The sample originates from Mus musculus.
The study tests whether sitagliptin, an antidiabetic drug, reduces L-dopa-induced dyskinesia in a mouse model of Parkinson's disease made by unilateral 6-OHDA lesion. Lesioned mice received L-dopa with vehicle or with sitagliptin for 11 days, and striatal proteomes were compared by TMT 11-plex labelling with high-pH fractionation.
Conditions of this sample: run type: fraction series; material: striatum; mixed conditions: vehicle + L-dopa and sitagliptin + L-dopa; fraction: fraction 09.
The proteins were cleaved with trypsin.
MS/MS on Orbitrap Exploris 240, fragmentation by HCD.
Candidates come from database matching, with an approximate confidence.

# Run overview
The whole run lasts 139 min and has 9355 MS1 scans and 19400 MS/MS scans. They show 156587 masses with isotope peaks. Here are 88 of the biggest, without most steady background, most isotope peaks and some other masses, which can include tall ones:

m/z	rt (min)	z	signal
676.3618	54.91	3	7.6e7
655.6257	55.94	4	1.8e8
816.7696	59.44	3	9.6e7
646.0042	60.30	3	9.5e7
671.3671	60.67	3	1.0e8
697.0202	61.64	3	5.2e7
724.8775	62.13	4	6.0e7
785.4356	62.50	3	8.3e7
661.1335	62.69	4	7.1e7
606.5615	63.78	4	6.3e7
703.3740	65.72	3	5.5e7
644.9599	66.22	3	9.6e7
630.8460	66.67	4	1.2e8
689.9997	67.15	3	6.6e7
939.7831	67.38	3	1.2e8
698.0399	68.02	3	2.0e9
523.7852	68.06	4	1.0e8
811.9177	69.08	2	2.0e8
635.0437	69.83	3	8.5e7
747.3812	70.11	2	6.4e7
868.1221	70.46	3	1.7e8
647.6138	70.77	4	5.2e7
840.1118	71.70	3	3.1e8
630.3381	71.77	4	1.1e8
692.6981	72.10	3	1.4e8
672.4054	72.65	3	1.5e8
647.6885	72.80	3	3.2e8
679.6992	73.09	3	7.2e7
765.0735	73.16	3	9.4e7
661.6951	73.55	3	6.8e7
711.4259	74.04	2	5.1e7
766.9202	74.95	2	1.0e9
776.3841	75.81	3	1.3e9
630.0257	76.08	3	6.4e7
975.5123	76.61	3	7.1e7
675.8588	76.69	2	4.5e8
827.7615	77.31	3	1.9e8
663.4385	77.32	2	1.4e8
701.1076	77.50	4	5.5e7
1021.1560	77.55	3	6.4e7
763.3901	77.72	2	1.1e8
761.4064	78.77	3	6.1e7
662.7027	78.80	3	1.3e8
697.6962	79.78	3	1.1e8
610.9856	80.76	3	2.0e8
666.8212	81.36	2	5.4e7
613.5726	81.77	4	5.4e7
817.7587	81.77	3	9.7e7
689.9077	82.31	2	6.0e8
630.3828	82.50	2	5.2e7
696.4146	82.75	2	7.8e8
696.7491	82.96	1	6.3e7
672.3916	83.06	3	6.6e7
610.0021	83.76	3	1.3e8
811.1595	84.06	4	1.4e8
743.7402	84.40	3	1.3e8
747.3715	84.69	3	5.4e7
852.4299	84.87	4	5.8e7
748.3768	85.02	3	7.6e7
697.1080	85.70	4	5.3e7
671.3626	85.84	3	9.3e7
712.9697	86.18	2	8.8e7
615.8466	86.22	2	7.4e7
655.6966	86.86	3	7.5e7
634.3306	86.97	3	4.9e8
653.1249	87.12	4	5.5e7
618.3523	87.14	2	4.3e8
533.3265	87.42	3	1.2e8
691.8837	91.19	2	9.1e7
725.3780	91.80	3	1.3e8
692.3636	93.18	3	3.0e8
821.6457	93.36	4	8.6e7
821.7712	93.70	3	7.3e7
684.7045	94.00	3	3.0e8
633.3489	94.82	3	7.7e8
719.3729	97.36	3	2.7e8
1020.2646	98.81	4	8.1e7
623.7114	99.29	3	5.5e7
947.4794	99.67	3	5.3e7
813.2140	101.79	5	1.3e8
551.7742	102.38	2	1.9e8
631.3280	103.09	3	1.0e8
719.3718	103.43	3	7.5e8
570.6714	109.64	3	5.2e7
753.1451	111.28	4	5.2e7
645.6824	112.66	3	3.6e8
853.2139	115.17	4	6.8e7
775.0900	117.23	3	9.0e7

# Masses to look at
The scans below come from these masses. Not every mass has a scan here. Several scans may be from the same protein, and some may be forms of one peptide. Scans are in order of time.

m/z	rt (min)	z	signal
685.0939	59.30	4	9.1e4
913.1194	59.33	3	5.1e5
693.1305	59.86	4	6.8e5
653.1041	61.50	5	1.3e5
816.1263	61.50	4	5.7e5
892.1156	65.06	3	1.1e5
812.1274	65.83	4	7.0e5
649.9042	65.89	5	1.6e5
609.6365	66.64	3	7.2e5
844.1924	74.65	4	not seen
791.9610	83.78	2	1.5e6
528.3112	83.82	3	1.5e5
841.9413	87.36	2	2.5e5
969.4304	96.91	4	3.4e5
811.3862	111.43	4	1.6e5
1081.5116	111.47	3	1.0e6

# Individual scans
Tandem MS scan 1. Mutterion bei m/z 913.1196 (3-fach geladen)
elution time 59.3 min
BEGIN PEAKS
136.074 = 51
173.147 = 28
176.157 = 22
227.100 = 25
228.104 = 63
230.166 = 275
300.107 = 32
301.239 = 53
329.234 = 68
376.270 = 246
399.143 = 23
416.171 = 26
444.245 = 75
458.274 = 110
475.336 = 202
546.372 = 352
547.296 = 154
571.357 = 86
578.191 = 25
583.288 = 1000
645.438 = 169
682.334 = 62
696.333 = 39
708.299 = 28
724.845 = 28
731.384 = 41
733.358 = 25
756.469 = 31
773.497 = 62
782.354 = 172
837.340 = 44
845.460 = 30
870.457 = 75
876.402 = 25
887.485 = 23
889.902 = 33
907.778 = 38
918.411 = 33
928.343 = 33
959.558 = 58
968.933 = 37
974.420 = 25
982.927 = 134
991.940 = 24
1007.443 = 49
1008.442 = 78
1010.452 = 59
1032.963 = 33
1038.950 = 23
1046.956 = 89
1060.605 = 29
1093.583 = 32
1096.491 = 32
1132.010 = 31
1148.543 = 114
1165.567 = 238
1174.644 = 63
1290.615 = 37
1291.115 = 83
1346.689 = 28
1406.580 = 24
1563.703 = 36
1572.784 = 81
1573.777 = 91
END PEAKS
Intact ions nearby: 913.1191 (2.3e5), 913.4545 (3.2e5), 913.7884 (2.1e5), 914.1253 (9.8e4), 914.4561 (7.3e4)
Assignments:
- 583.29: b7^2+
- 546.37: y3
- 230.17: tag ion
- 376.27: y1
- 1165.57: b7
- 475.34: y2
- 782.35: b11^2+
- 645.44: y4
- 982.93: b15^2+
- 1148.54: b7-17
- 458.27: b2
- 1573.78: y13 iso1
- 1046.96: b16^2+
- 571.36: b3
- 1572.78: y13
- 870.46: b5-17
- 444.25: b5^2+
- 329.23: b1
- 1174.64: y9
- 773.50: y5
- 959.56: y7
- 301.24: a1
- 136.07: Y immonium
- 731.38: b4
- 696.33: b9^2+
- 1563.70: b11
- 889.90: b13^2+
- 918.41: b14^2+
- 1096.49: b17^2+
- 756.47: y5-17
- 1132.01: b18^2+
- 1060.61: y8
- 724.85: b10^2+
- 1346.69: y11
- 416.17: int TGEQ
- 227.10: int PE
- 974.42: b15-17^2+
- 887.49: b5
- 399.14: int DPEG
What it could be:
1. [+229.1629]-VELC[+57.0215]RYDPEGDNTGEQVAVK[+229.1629] | 99%
From: Tyrosine-protein kinase JAK1 (Jak1, P52332)

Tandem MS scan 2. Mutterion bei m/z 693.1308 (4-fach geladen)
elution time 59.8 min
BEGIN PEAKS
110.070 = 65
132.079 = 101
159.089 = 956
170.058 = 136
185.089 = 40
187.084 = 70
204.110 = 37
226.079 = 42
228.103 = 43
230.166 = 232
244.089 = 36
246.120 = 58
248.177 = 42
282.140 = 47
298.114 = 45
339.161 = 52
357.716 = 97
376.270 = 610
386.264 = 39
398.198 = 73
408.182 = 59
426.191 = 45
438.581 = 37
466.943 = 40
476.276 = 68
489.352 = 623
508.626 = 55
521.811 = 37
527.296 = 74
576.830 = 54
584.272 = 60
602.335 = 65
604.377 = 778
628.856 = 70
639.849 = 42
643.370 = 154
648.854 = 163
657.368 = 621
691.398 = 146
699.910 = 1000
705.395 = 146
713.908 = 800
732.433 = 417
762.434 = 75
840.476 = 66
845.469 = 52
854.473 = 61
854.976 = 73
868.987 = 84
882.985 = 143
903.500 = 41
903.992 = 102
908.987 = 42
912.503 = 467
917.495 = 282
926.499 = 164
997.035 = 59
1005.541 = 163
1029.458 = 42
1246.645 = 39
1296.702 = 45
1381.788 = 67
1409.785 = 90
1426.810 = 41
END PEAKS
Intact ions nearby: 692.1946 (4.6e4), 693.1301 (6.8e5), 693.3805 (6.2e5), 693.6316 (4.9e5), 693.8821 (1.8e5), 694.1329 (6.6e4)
Assignments:
- 159.09: W immonium
- 713.91: b11^2+
- 604.38: y3
- 489.35: y2
- 657.37: b10^2+
- 376.27: y1
- 732.43: y4
- 917.50: b16-18^2+
- 230.17: tag ion
- 926.50: b16^2+
- 1005.54: y6
- 648.85: b10-17^2+
- 705.40: b11-17^2+
- 882.99: b15^2+
- 357.72: y4-18^2+
- 1409.79: b11-17
- 762.43: b12^2+
- 527.30: b7-17^2+
- 854.98: b14^2+ iso1
- 628.86: b9^2+
- 476.28: b11^3+
- 602.34: b3
- 854.47: b14^2+
- 508.63: b12^3+
- 576.83: b8-17^2+
- 845.47: b14-18^2+
- 339.16: int PPSG
- 282.14: int PPS
- 1296.70: b10-17
- 426.19: int PPSGS
- 226.08: int EN-18
- 1426.81: b11
- 185.09: int PS
- 386.26: b1
- 1246.65: y9
- 438.58: b10^3+
- 244.09: int EN
What it could be:
1. [+229.1629]-RSENRVVVSGLPPSGSWQDLK[+229.1629] | 99%
From: Serine/arginine-rich splicing factor 1 (Srsf1, Q6PDM2)

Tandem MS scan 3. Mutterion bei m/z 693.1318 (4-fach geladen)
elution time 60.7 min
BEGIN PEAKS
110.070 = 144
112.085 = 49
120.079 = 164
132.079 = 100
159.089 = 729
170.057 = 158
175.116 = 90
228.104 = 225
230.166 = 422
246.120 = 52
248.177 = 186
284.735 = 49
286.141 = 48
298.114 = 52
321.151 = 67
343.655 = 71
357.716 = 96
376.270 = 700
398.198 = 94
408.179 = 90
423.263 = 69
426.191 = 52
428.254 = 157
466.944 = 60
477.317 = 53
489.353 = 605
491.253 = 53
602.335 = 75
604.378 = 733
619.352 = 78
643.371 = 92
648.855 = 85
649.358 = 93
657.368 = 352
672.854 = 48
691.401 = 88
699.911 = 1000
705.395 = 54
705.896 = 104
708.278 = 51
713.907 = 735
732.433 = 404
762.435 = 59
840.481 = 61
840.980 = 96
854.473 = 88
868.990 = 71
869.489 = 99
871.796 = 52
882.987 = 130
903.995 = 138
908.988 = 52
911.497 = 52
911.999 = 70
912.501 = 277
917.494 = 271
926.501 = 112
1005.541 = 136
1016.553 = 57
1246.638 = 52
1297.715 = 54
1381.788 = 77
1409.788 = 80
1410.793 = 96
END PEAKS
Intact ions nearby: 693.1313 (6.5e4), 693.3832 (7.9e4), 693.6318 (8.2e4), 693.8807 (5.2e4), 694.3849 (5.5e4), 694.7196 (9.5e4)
Same precursor as scan 2. Shared peaks include scan 2's b15^2+, b16^2+, y1, y2, y3, y4, y6 and y9.
Assignments:
- 713.91: b11^2+
- 604.38: y3
- 159.09: W immonium
- 376.27: y1
- 489.35: y2
- 230.17: tag ion
- 732.43: y4
- 657.37: b10^2+
- 917.49: b16-18^2+
- 1005.54: y6
- 882.99: b15^2+
- 926.50: b16^2+
- 1410.79: b11-17 iso1
- 357.72: y4-18^2+
- 649.36: b10-17^2+ iso1
- 854.47: b14^2+
- 648.86: b10-17^2+
- 1409.79: b11-17
- 602.34: b3
- 762.44: b12^2+
- 705.40: b11-17^2+
- 1246.64: y9
- 426.19: int PPSGS
- 112.09: R-17 immonium
What it could be:
1. [+229.1629]-RSENRVVVSGLPPSGSWQDLK[+229.1629] | 99%
From: Serine/arginine-rich splicing factor 1 (Srsf1, Q6PDM2)

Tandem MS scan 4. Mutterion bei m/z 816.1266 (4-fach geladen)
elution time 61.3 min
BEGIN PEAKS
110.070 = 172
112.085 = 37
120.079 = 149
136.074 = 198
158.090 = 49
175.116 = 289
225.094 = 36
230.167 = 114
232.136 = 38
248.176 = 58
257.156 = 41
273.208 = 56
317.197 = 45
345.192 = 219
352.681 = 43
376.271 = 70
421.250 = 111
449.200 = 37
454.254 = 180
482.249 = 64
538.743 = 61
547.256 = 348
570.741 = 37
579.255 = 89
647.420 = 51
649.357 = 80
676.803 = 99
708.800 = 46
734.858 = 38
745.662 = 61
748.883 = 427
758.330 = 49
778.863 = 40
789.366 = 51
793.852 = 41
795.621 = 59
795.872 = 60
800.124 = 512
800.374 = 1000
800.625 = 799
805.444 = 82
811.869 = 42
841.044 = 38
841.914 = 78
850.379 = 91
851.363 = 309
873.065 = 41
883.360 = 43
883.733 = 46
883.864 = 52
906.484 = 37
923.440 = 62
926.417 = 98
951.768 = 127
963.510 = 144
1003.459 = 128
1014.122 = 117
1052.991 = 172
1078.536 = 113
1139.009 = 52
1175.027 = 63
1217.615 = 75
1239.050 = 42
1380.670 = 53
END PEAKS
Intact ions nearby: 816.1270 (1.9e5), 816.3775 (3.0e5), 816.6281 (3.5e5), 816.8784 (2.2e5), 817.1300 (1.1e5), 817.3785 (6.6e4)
Assignments:
- 800.37: precursor-64^4+ iso1
- 800.63: precursor-64^4+ iso2
- 800.12: precursor-64^4+
- 748.88: y13^2+
- 175.12: y1
- 345.19: b1
- 136.07: Y immonium
- 454.25: a2
- 1052.99: y18^2+
- 110.07: H immonium
- 120.08: F immonium
- 963.51: y9
- 1003.46: y17^2+
- 230.17: tag ion
- 1078.54: y10
- 421.25: y3
- 579.26: b8^2+
- 805.44: y7
- 649.36: y5
- 841.91: y15^2+
- 1217.62: y11-17
- 482.25: b2
- 923.44: y16^2+
- 1380.67: y12-17
- 883.86: b13^2+ iso1
- 1139.01: y20^2+
- 158.09: y1-17
- 708.80: b10^2+
- 317.20: a1
- 883.36: b13^2+
- 1239.05: y22^2+
- 811.87: precursor-17^4+
- 257.16: y2-17
- 449.20: b5-17^2+
- 570.74: b8-17^2+
- 112.09: R-17 immonium
- 906.48: y8
What it could be:
1. [+229.1629]-DHM[+15.9949]REAGDVC[+57.0215]YADVYRDGTGVVEFVR | 99%
From: Serine/arginine-rich splicing factor 1 (Srsf1, Q6PDM2)

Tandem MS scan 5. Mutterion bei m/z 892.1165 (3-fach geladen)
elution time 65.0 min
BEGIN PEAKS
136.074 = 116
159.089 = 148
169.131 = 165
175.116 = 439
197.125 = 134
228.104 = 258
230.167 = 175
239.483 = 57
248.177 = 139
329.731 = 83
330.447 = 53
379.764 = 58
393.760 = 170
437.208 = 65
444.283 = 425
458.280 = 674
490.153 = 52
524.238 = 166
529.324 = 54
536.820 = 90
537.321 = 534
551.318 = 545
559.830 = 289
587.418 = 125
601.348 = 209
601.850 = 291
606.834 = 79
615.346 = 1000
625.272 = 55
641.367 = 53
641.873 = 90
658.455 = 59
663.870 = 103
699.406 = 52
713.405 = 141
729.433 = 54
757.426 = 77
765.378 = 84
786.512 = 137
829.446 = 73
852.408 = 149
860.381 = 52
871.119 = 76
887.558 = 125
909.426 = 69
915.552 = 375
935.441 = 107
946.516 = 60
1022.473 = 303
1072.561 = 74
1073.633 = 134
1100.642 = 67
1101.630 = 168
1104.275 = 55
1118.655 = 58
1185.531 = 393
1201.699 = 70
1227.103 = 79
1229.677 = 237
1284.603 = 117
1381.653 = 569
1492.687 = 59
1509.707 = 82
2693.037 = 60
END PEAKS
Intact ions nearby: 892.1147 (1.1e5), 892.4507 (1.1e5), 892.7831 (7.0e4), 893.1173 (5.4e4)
Assignments:
- 615.35: b6^2+
- 458.28: b4^2+
- 1381.65: y12-64
- 551.32: b5^2+
- 175.12: y1
- 1185.53: y10-64
- 915.55: b4
- 1022.47: y9-64
- 1229.68: b6
- 230.17: tag ion
- 393.76: b3^2+
- 1101.63: b5
- 524.24: y4
- 169.13: int PV-28
- 852.41: y7
- 159.09: W immonium
- 713.41: b8^2+
- 786.51: b3
- 1073.63: a5
- 197.13: int PV
- 587.42: b1
- 887.56: a4
- 1284.60: y11-64
- 136.07: Y immonium
- 935.44: y8-64
- 663.87: b7^2+
- 765.38: y6
- 329.73: b2^2+
- 1509.71: y13-64
- 606.83: b6-17^2+
- 829.45: b10-18^2+
- 437.21: y3
- 658.46: b2
- 625.27: y10^2+
What it could be:
1. [+229.1629]-K[+229.1629]AQEWQPVYSM[+15.9949]SQLSFDR | 99%
From: Tyrosine-protein kinase JAK1 (Jak1, P52332)

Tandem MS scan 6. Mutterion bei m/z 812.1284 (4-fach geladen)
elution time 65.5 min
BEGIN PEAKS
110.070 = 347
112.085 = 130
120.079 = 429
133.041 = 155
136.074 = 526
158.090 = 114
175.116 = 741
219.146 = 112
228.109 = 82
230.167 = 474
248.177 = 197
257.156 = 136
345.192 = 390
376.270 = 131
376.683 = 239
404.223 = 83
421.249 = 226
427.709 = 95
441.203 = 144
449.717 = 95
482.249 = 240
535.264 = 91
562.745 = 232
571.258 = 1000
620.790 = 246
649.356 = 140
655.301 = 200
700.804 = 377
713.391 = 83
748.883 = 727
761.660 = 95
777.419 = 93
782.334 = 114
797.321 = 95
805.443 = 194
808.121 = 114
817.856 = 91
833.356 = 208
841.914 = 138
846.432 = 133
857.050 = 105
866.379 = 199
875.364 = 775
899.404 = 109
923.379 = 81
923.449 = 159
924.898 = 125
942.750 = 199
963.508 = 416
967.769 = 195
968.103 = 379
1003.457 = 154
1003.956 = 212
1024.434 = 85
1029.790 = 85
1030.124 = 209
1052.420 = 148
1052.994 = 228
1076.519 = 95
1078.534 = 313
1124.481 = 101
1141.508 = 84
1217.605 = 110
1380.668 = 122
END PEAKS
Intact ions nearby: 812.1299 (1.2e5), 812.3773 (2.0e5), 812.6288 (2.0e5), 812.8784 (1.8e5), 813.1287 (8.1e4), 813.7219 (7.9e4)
Relative to scan 4, this peptide measures about 15.99 Da lighter. Recurring here: scan 4's y7, y9, y10, y13^2+, y15^2+, y16^2+, y17^2+ and y18^2+. Shifted by that mass, divided by the ion's charge: scan 4's b8^2+ to 571.26, b10^2+ to 700.80, b13^2+ to 875.36.
Assignments:
- 571.26: b8^2+
- 875.36: b13^2+
- 175.12: y1
- 748.88: y13^2+
- 136.07: Y immonium
- 230.17: tag ion
- 120.08: F immonium
- 963.51: y9
- 345.19: b1
- 968.10: y25^3+ iso1
- 700.80: b10^2+
- 110.07: H immonium
- 1078.53: y10
- 620.79: b9^2+
- 482.25: b2
- 376.68: b4-17^2+
- 562.75: b8-17^2+
- 1052.99: y18^2+
- 421.25: y3
- 1003.96: y17^2+ iso1
- 833.36: b20^3+
- 866.38: b21^3+
- 967.77: y25^3+
- 805.44: y7
- 923.45: y16^2+
- 133.04: C(cam) immonium
- 1003.46: y17^2+
- 441.20: b5-17^2+
- 649.36: y5
- 841.91: y15^2+
- 257.16: y2-17
- 112.09: R-17 immonium
- 924.90: b14^2+
- 1380.67: y12-17
- 782.33: b11^2+
- 158.09: y1-17
- 1217.61: y11-17
- 899.40: b22^3+
- 1124.48: b8-17
- 449.72: b5^2+
- 761.66: b17^3+
- 817.86: b12^2+
- 1141.51: b8
- 404.22: y3-17
What it could be:
1. [+229.1629]-DHMREAGDVC[+57.0215]YADVYRDGTGVVEFVR | 99%
From: Serine/arginine-rich splicing factor 1 (Srsf1, Q6PDM2)

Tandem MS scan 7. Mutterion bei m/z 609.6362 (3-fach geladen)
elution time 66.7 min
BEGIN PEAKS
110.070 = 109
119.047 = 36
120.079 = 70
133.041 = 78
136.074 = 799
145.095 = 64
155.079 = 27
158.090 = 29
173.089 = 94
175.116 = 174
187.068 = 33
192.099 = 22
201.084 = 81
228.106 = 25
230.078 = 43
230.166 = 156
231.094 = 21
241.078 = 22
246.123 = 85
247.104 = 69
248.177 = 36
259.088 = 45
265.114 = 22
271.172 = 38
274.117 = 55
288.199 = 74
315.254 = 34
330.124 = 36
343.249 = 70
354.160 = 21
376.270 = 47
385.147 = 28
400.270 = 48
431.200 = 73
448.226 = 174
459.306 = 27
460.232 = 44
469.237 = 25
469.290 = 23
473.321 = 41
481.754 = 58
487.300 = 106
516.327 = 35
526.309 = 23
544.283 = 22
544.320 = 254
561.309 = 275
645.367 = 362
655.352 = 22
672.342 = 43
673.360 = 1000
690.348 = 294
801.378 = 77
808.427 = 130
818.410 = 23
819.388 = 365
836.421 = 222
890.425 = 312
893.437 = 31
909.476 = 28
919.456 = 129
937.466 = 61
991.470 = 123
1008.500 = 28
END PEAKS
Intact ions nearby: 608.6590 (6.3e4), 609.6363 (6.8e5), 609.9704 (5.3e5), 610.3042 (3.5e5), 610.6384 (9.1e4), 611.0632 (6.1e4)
Assignments:
- 673.36: b5
- 136.07: Y immonium
- 819.39: y6
- 645.37: a5
- 890.43: y7
- 690.35: y5
- 561.31: y4
- 544.32: b4
- 836.42: b6
- 448.23: y3
- 175.12: y1
- 230.17: tag ion
- 808.43: a6
- 919.46: b7-18
- 991.47: y8
- 487.30: b3
- 173.09: int TA
- 246.12: int LC[+57.0215]-28
- 201.08: int AE
- 133.04: C(cam) immonium
- 801.38: y6-18
- 288.20: y2
- 431.20: y3-17
- 343.25: b1
- 247.10: int YT-18
- 145.10: int TA-28
- 937.47: b7
- 274.12: int LC[+57.0215]
- 400.27: b2
- 259.09: int EE
- 672.34: y5-18
- 271.17: y2-17
- 330.12: int AEE
- 516.33: a4
- 315.25: a1
- 187.07: int GE
- 158.09: y1-17
- 1008.50: b8
- 909.48: a7
- 459.31: a3
- 155.08: int TA-18
- 526.31: b4-18
- 818.41: b6-18
- 469.29: b3-18
- 544.28: y4-17
- 655.35: b5-18
- 241.08: int EE-18
- 265.11: int YT
- 231.09: int EE-28
What it could be:
1. [+229.1629]-LGSGEYTAEELC[+57.0215]IR | 99%
From: Tyrosine-protein kinase JAK1 (Jak1, P52332)

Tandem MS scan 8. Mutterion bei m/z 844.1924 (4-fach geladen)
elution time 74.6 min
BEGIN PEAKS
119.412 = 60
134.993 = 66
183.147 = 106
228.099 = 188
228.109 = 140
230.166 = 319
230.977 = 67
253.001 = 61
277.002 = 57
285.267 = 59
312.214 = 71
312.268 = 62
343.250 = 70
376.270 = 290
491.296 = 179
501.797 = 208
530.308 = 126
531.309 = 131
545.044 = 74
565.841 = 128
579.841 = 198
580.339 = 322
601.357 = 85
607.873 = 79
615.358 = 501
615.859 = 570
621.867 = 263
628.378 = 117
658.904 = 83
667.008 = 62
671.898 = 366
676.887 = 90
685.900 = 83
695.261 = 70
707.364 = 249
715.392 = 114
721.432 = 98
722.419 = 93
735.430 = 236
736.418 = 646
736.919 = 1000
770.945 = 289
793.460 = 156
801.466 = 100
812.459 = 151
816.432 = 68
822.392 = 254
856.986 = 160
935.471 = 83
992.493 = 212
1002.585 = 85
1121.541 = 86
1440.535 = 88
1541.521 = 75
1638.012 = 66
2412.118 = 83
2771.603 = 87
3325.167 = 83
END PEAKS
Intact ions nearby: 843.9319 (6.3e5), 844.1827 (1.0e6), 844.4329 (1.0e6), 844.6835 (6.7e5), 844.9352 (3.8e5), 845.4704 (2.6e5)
Assignments:
- 736.92: b10^2+ iso1
- 736.42: b10^2+
- 615.86: b8^2+ iso1
- 615.36: b8^2+
- 671.90: b9^2+
- 230.17: tag ion
- 376.27: y1
- 822.39: y5
- 707.36: y4
- 992.49: y7
- 501.80: b5^2+
- 579.84: b7^2+
- 491.30: y2
- 856.99: b12^2+
- 530.31: b6^2+
- 1121.54: y8
- 1002.59: b5
- 935.47: y6
What it could be:
1. [+229.1629]-AK[+229.1629]TQDGVALEIQPLN[+0.9840]SQEGLDSEDK[+229.1629] | 65%
2. [+229.1629]-AK[+229.1629]TQDGVALEIQPLNSQ[+0.9840]EGLDSEDK[+229.1629] | 15%
3. [+229.1629]-AK[+229.1629]TQDGVALEIQPLNSQEGLDSEDK[+229.1629] via the M+1 peak | 10%
The 1 Da shift has two readings: isotope or deamidation.
From: Plasma membrane calcium-transporting ATPase 4 (Atp2b4, Q6Q477)

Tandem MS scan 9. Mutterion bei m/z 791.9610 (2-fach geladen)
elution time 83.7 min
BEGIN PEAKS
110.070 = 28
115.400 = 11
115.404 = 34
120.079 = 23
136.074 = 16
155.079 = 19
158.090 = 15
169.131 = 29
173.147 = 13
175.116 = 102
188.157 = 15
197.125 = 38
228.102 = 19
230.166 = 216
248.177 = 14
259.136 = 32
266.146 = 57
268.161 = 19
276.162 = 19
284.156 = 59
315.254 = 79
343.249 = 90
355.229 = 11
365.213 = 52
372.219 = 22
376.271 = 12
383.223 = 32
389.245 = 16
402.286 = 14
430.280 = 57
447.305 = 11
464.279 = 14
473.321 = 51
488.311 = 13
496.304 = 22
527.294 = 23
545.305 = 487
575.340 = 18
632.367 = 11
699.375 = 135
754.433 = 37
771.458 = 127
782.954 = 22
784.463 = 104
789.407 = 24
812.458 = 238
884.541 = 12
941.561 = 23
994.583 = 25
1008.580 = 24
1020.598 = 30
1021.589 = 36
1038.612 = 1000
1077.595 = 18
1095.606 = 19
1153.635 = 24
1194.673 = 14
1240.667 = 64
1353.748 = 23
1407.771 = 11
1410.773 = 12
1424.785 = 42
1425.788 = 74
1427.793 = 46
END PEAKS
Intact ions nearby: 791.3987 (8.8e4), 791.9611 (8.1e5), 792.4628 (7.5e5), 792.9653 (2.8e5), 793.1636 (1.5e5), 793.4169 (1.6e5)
Assignments:
- 1038.61: y10
- 545.31: b3
- 812.46: b6
- 230.17: tag ion
- 699.38: b5
- 771.46: y7
- 784.46: a6
- 175.12: y1
- 343.25: b1
- 315.25: a1
- 1240.67: y12
- 284.16: int PVS
- 430.28: b2
- 266.15: int PVS-18
- 365.21: int PGIP
- 197.13: int PV
- 754.43: y7-17
- 1021.59: y10-17
- 383.22: int PVSV
- 259.14: y2-17
- 1020.60: y10-18
- 169.13: int PV-28
- 1008.58: b8
- 1153.64: y11
- 941.56: y9
- 527.29: b3-18
- 496.30: int PVSVL
- 372.22: y3-17
- 782.95: precursor-18^2+
- 1095.61: b9
- 155.08: int PG
- 268.16: int PGI
- 276.16: y2
- 575.34: y5
- 1077.60: b9-18
- 389.25: y3
- 158.09: y1-17
- 402.29: a2
- 464.28: int PGIPV
- 1194.67: b10
- 488.31: y4
- 884.54: y8
What it could be:
1. [+229.1629]-LSDPGIPVSVLTR | 99%
From: Tyrosine-protein kinase JAK1 (Jak1, P52332)

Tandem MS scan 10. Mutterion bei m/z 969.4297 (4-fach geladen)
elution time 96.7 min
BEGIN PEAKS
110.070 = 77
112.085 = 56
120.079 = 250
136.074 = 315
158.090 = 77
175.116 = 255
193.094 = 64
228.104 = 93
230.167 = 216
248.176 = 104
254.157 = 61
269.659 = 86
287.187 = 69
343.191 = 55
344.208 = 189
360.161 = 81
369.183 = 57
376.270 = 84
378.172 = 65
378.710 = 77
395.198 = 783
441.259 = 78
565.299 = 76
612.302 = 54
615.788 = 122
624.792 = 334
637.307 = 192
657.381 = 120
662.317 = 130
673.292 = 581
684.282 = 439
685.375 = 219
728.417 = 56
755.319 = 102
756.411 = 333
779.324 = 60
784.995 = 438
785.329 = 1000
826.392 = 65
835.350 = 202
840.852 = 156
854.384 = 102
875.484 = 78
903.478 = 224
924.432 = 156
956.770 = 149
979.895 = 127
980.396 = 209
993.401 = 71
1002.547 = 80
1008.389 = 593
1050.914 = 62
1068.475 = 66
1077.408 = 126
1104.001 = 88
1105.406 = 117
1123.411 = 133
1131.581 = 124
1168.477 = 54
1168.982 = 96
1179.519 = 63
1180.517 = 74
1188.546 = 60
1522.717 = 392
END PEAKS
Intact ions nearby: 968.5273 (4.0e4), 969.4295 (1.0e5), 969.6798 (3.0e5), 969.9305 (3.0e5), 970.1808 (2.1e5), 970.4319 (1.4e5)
Assignments:
- 785.33: y20^3+ iso1
- 395.20: y3
- 1008.39: y8
- 684.28: int PRDAED
- 785.00: y20^3+
- 1522.72: b12
- 756.41: b6
- 136.07: Y immonium
- 175.12: y1
- 120.08: F immonium
- 903.48: b7
- 685.38: b5
- 230.17: tag ion
- 835.35: y14^2+
- 344.21: b2
- 1123.41: y9
- 1131.58: b9
- 657.38: a5
- 1105.41: y9-18
- 1168.98: y20-17^2+ iso1
- 1002.55: b8
- 441.26: b3
- 875.48: a7
- 158.09: y1-17
- 287.19: b1
- 378.17: y3-17
- 254.16: int PR
- 1188.55: b20^2+
- 369.18: int DPR
- 112.09: R-17 immonium
- 728.42: a6
- 1168.48: y20-17^2+
What it could be:
1. [+229.1629]-GGPPFAFVEFEDPRDAEDAVYGRDGYDYDGYR | 90%
From: Serine/arginine-rich splicing factor 1 (Srsf1, Q6PDM2)

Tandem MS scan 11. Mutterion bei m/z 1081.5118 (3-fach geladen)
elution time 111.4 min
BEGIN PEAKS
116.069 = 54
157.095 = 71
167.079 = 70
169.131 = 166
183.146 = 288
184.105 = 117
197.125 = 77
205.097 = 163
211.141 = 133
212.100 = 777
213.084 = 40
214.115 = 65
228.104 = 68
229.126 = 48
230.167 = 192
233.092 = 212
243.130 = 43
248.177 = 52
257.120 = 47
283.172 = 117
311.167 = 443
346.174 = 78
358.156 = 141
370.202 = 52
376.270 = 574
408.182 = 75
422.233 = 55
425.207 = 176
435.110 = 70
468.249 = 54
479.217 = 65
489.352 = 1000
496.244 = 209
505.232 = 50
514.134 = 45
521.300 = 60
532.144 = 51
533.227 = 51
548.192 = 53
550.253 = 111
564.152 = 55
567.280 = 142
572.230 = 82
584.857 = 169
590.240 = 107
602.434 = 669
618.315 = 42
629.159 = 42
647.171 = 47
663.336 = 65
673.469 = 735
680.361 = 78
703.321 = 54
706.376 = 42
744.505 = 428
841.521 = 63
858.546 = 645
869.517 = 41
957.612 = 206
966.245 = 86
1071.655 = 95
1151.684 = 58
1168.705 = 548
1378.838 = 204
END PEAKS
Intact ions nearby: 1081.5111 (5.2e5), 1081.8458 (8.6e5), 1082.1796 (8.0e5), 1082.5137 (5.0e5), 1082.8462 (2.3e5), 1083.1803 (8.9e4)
Assignments:
- 489.35: y2
- 212.10: int PN
- 673.47: y4
- 602.43: y3
- 858.55: y6
- 376.27: y1
- 1168.71: y9
- 311.17: int PNV
- 744.51: y5
- 183.15: int PL-28
- 233.09: b2
- 496.24: int PNVNA
- 957.61: y7
- 1378.84: y11
- 230.17: tag ion
- 425.21: int PNVN
- 584.86: y9^2+
- 169.13: int PV-28
- 205.10: a2
- 567.28: int PNVNAA
- 358.16: int LED
- 211.14: int PL
- 184.11: int PN-28
- 590.24: b5
- 1071.66: y8
- 572.23: b5-18
- 346.17: b3
- 197.13: int PV
- 435.11: int GM[+15.9949]DD
- 214.12: int NV
- 841.52: y6-17
- 521.30: int PLPNV
- 1151.68: y9-17
- 422.23: int PLPN
- 703.32: b6
- 370.20: int NAAI
- 257.12: int NAA
- 243.13: int LE
- 213.08: int DP
What it could be:
1. TMLEDLGM[+15.9949]DDEGDDDPVPLPNVNAAILK[+229.1629] | 98%
From: S-phase kinase-associated protein 1 (Skp1, Q9WTX5)

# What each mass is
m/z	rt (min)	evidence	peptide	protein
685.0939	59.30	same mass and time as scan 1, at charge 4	[+229.1629]-VELC[+57.0215]RYDPEGDNTGEQVAVK[+229.1629]	Jak1
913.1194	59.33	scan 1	[+229.1629]-VELC[+57.0215]RYDPEGDNTGEQVAVK[+229.1629]	Jak1
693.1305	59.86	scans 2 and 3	[+229.1629]-RSENRVVVSGLPPSGSWQDLK[+229.1629]	Srsf1
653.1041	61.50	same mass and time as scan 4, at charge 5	[+229.1629]-DHM[+15.9949]REAGDVC[+57.0215]YADVYRDGTGVVEFVR	Srsf1
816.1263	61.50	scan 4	[+229.1629]-DHM[+15.9949]REAGDVC[+57.0215]YADVYRDGTGVVEFVR	Srsf1
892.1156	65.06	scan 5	[+229.1629]-K[+229.1629]AQEWQPVYSM[+15.9949]SQLSFDR	Jak1
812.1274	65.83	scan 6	[+229.1629]-DHMREAGDVC[+57.0215]YADVYRDGTGVVEFVR	Srsf1
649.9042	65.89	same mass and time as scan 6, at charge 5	[+229.1629]-DHMREAGDVC[+57.0215]YADVYRDGTGVVEFVR	Srsf1
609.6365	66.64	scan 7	[+229.1629]-LGSGEYTAEELC[+57.0215]IR	Jak1
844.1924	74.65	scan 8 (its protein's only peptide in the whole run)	[+229.1629]-AK[+229.1629]TQDGVALEIQPLN[+0.9840]SQEGLDSEDK[+229.1629] (uncertain)	Atp2b4 (rests on one peptide)
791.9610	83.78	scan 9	[+229.1629]-LSDPGIPVSVLTR	Jak1
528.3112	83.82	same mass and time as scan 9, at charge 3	[+229.1629]-LSDPGIPVSVLTR	Jak1
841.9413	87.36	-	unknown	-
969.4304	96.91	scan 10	[+229.1629]-GGPPFAFVEFEDPRDAEDAVYGRDGYDYDGYR	Srsf1
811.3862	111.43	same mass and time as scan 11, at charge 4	TMLEDLGM[+15.9949]DDEGDDDPVPLPNVNAAILK[+229.1629]	Skp1
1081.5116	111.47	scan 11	TMLEDLGM[+15.9949]DDEGDDDPVPLPNVNAAILK[+229.1629]	Skp1

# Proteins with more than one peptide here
- Scans 1, 5, 7 and 9: 4 peptides of Tyrosine-protein kinase JAK1 (Jak1, P52332). These scans cover residues 50-63, 559-576, 736-748 and 888-907 of its 1153 residues.
- Scans 2, 3, 4, 6 and 10: 3 peptides of Serine/arginine-rich splicing factor 1 (Srsf1, Q6PDM2). These scans cover residues 52-83 and 118-164 of its 248 residues.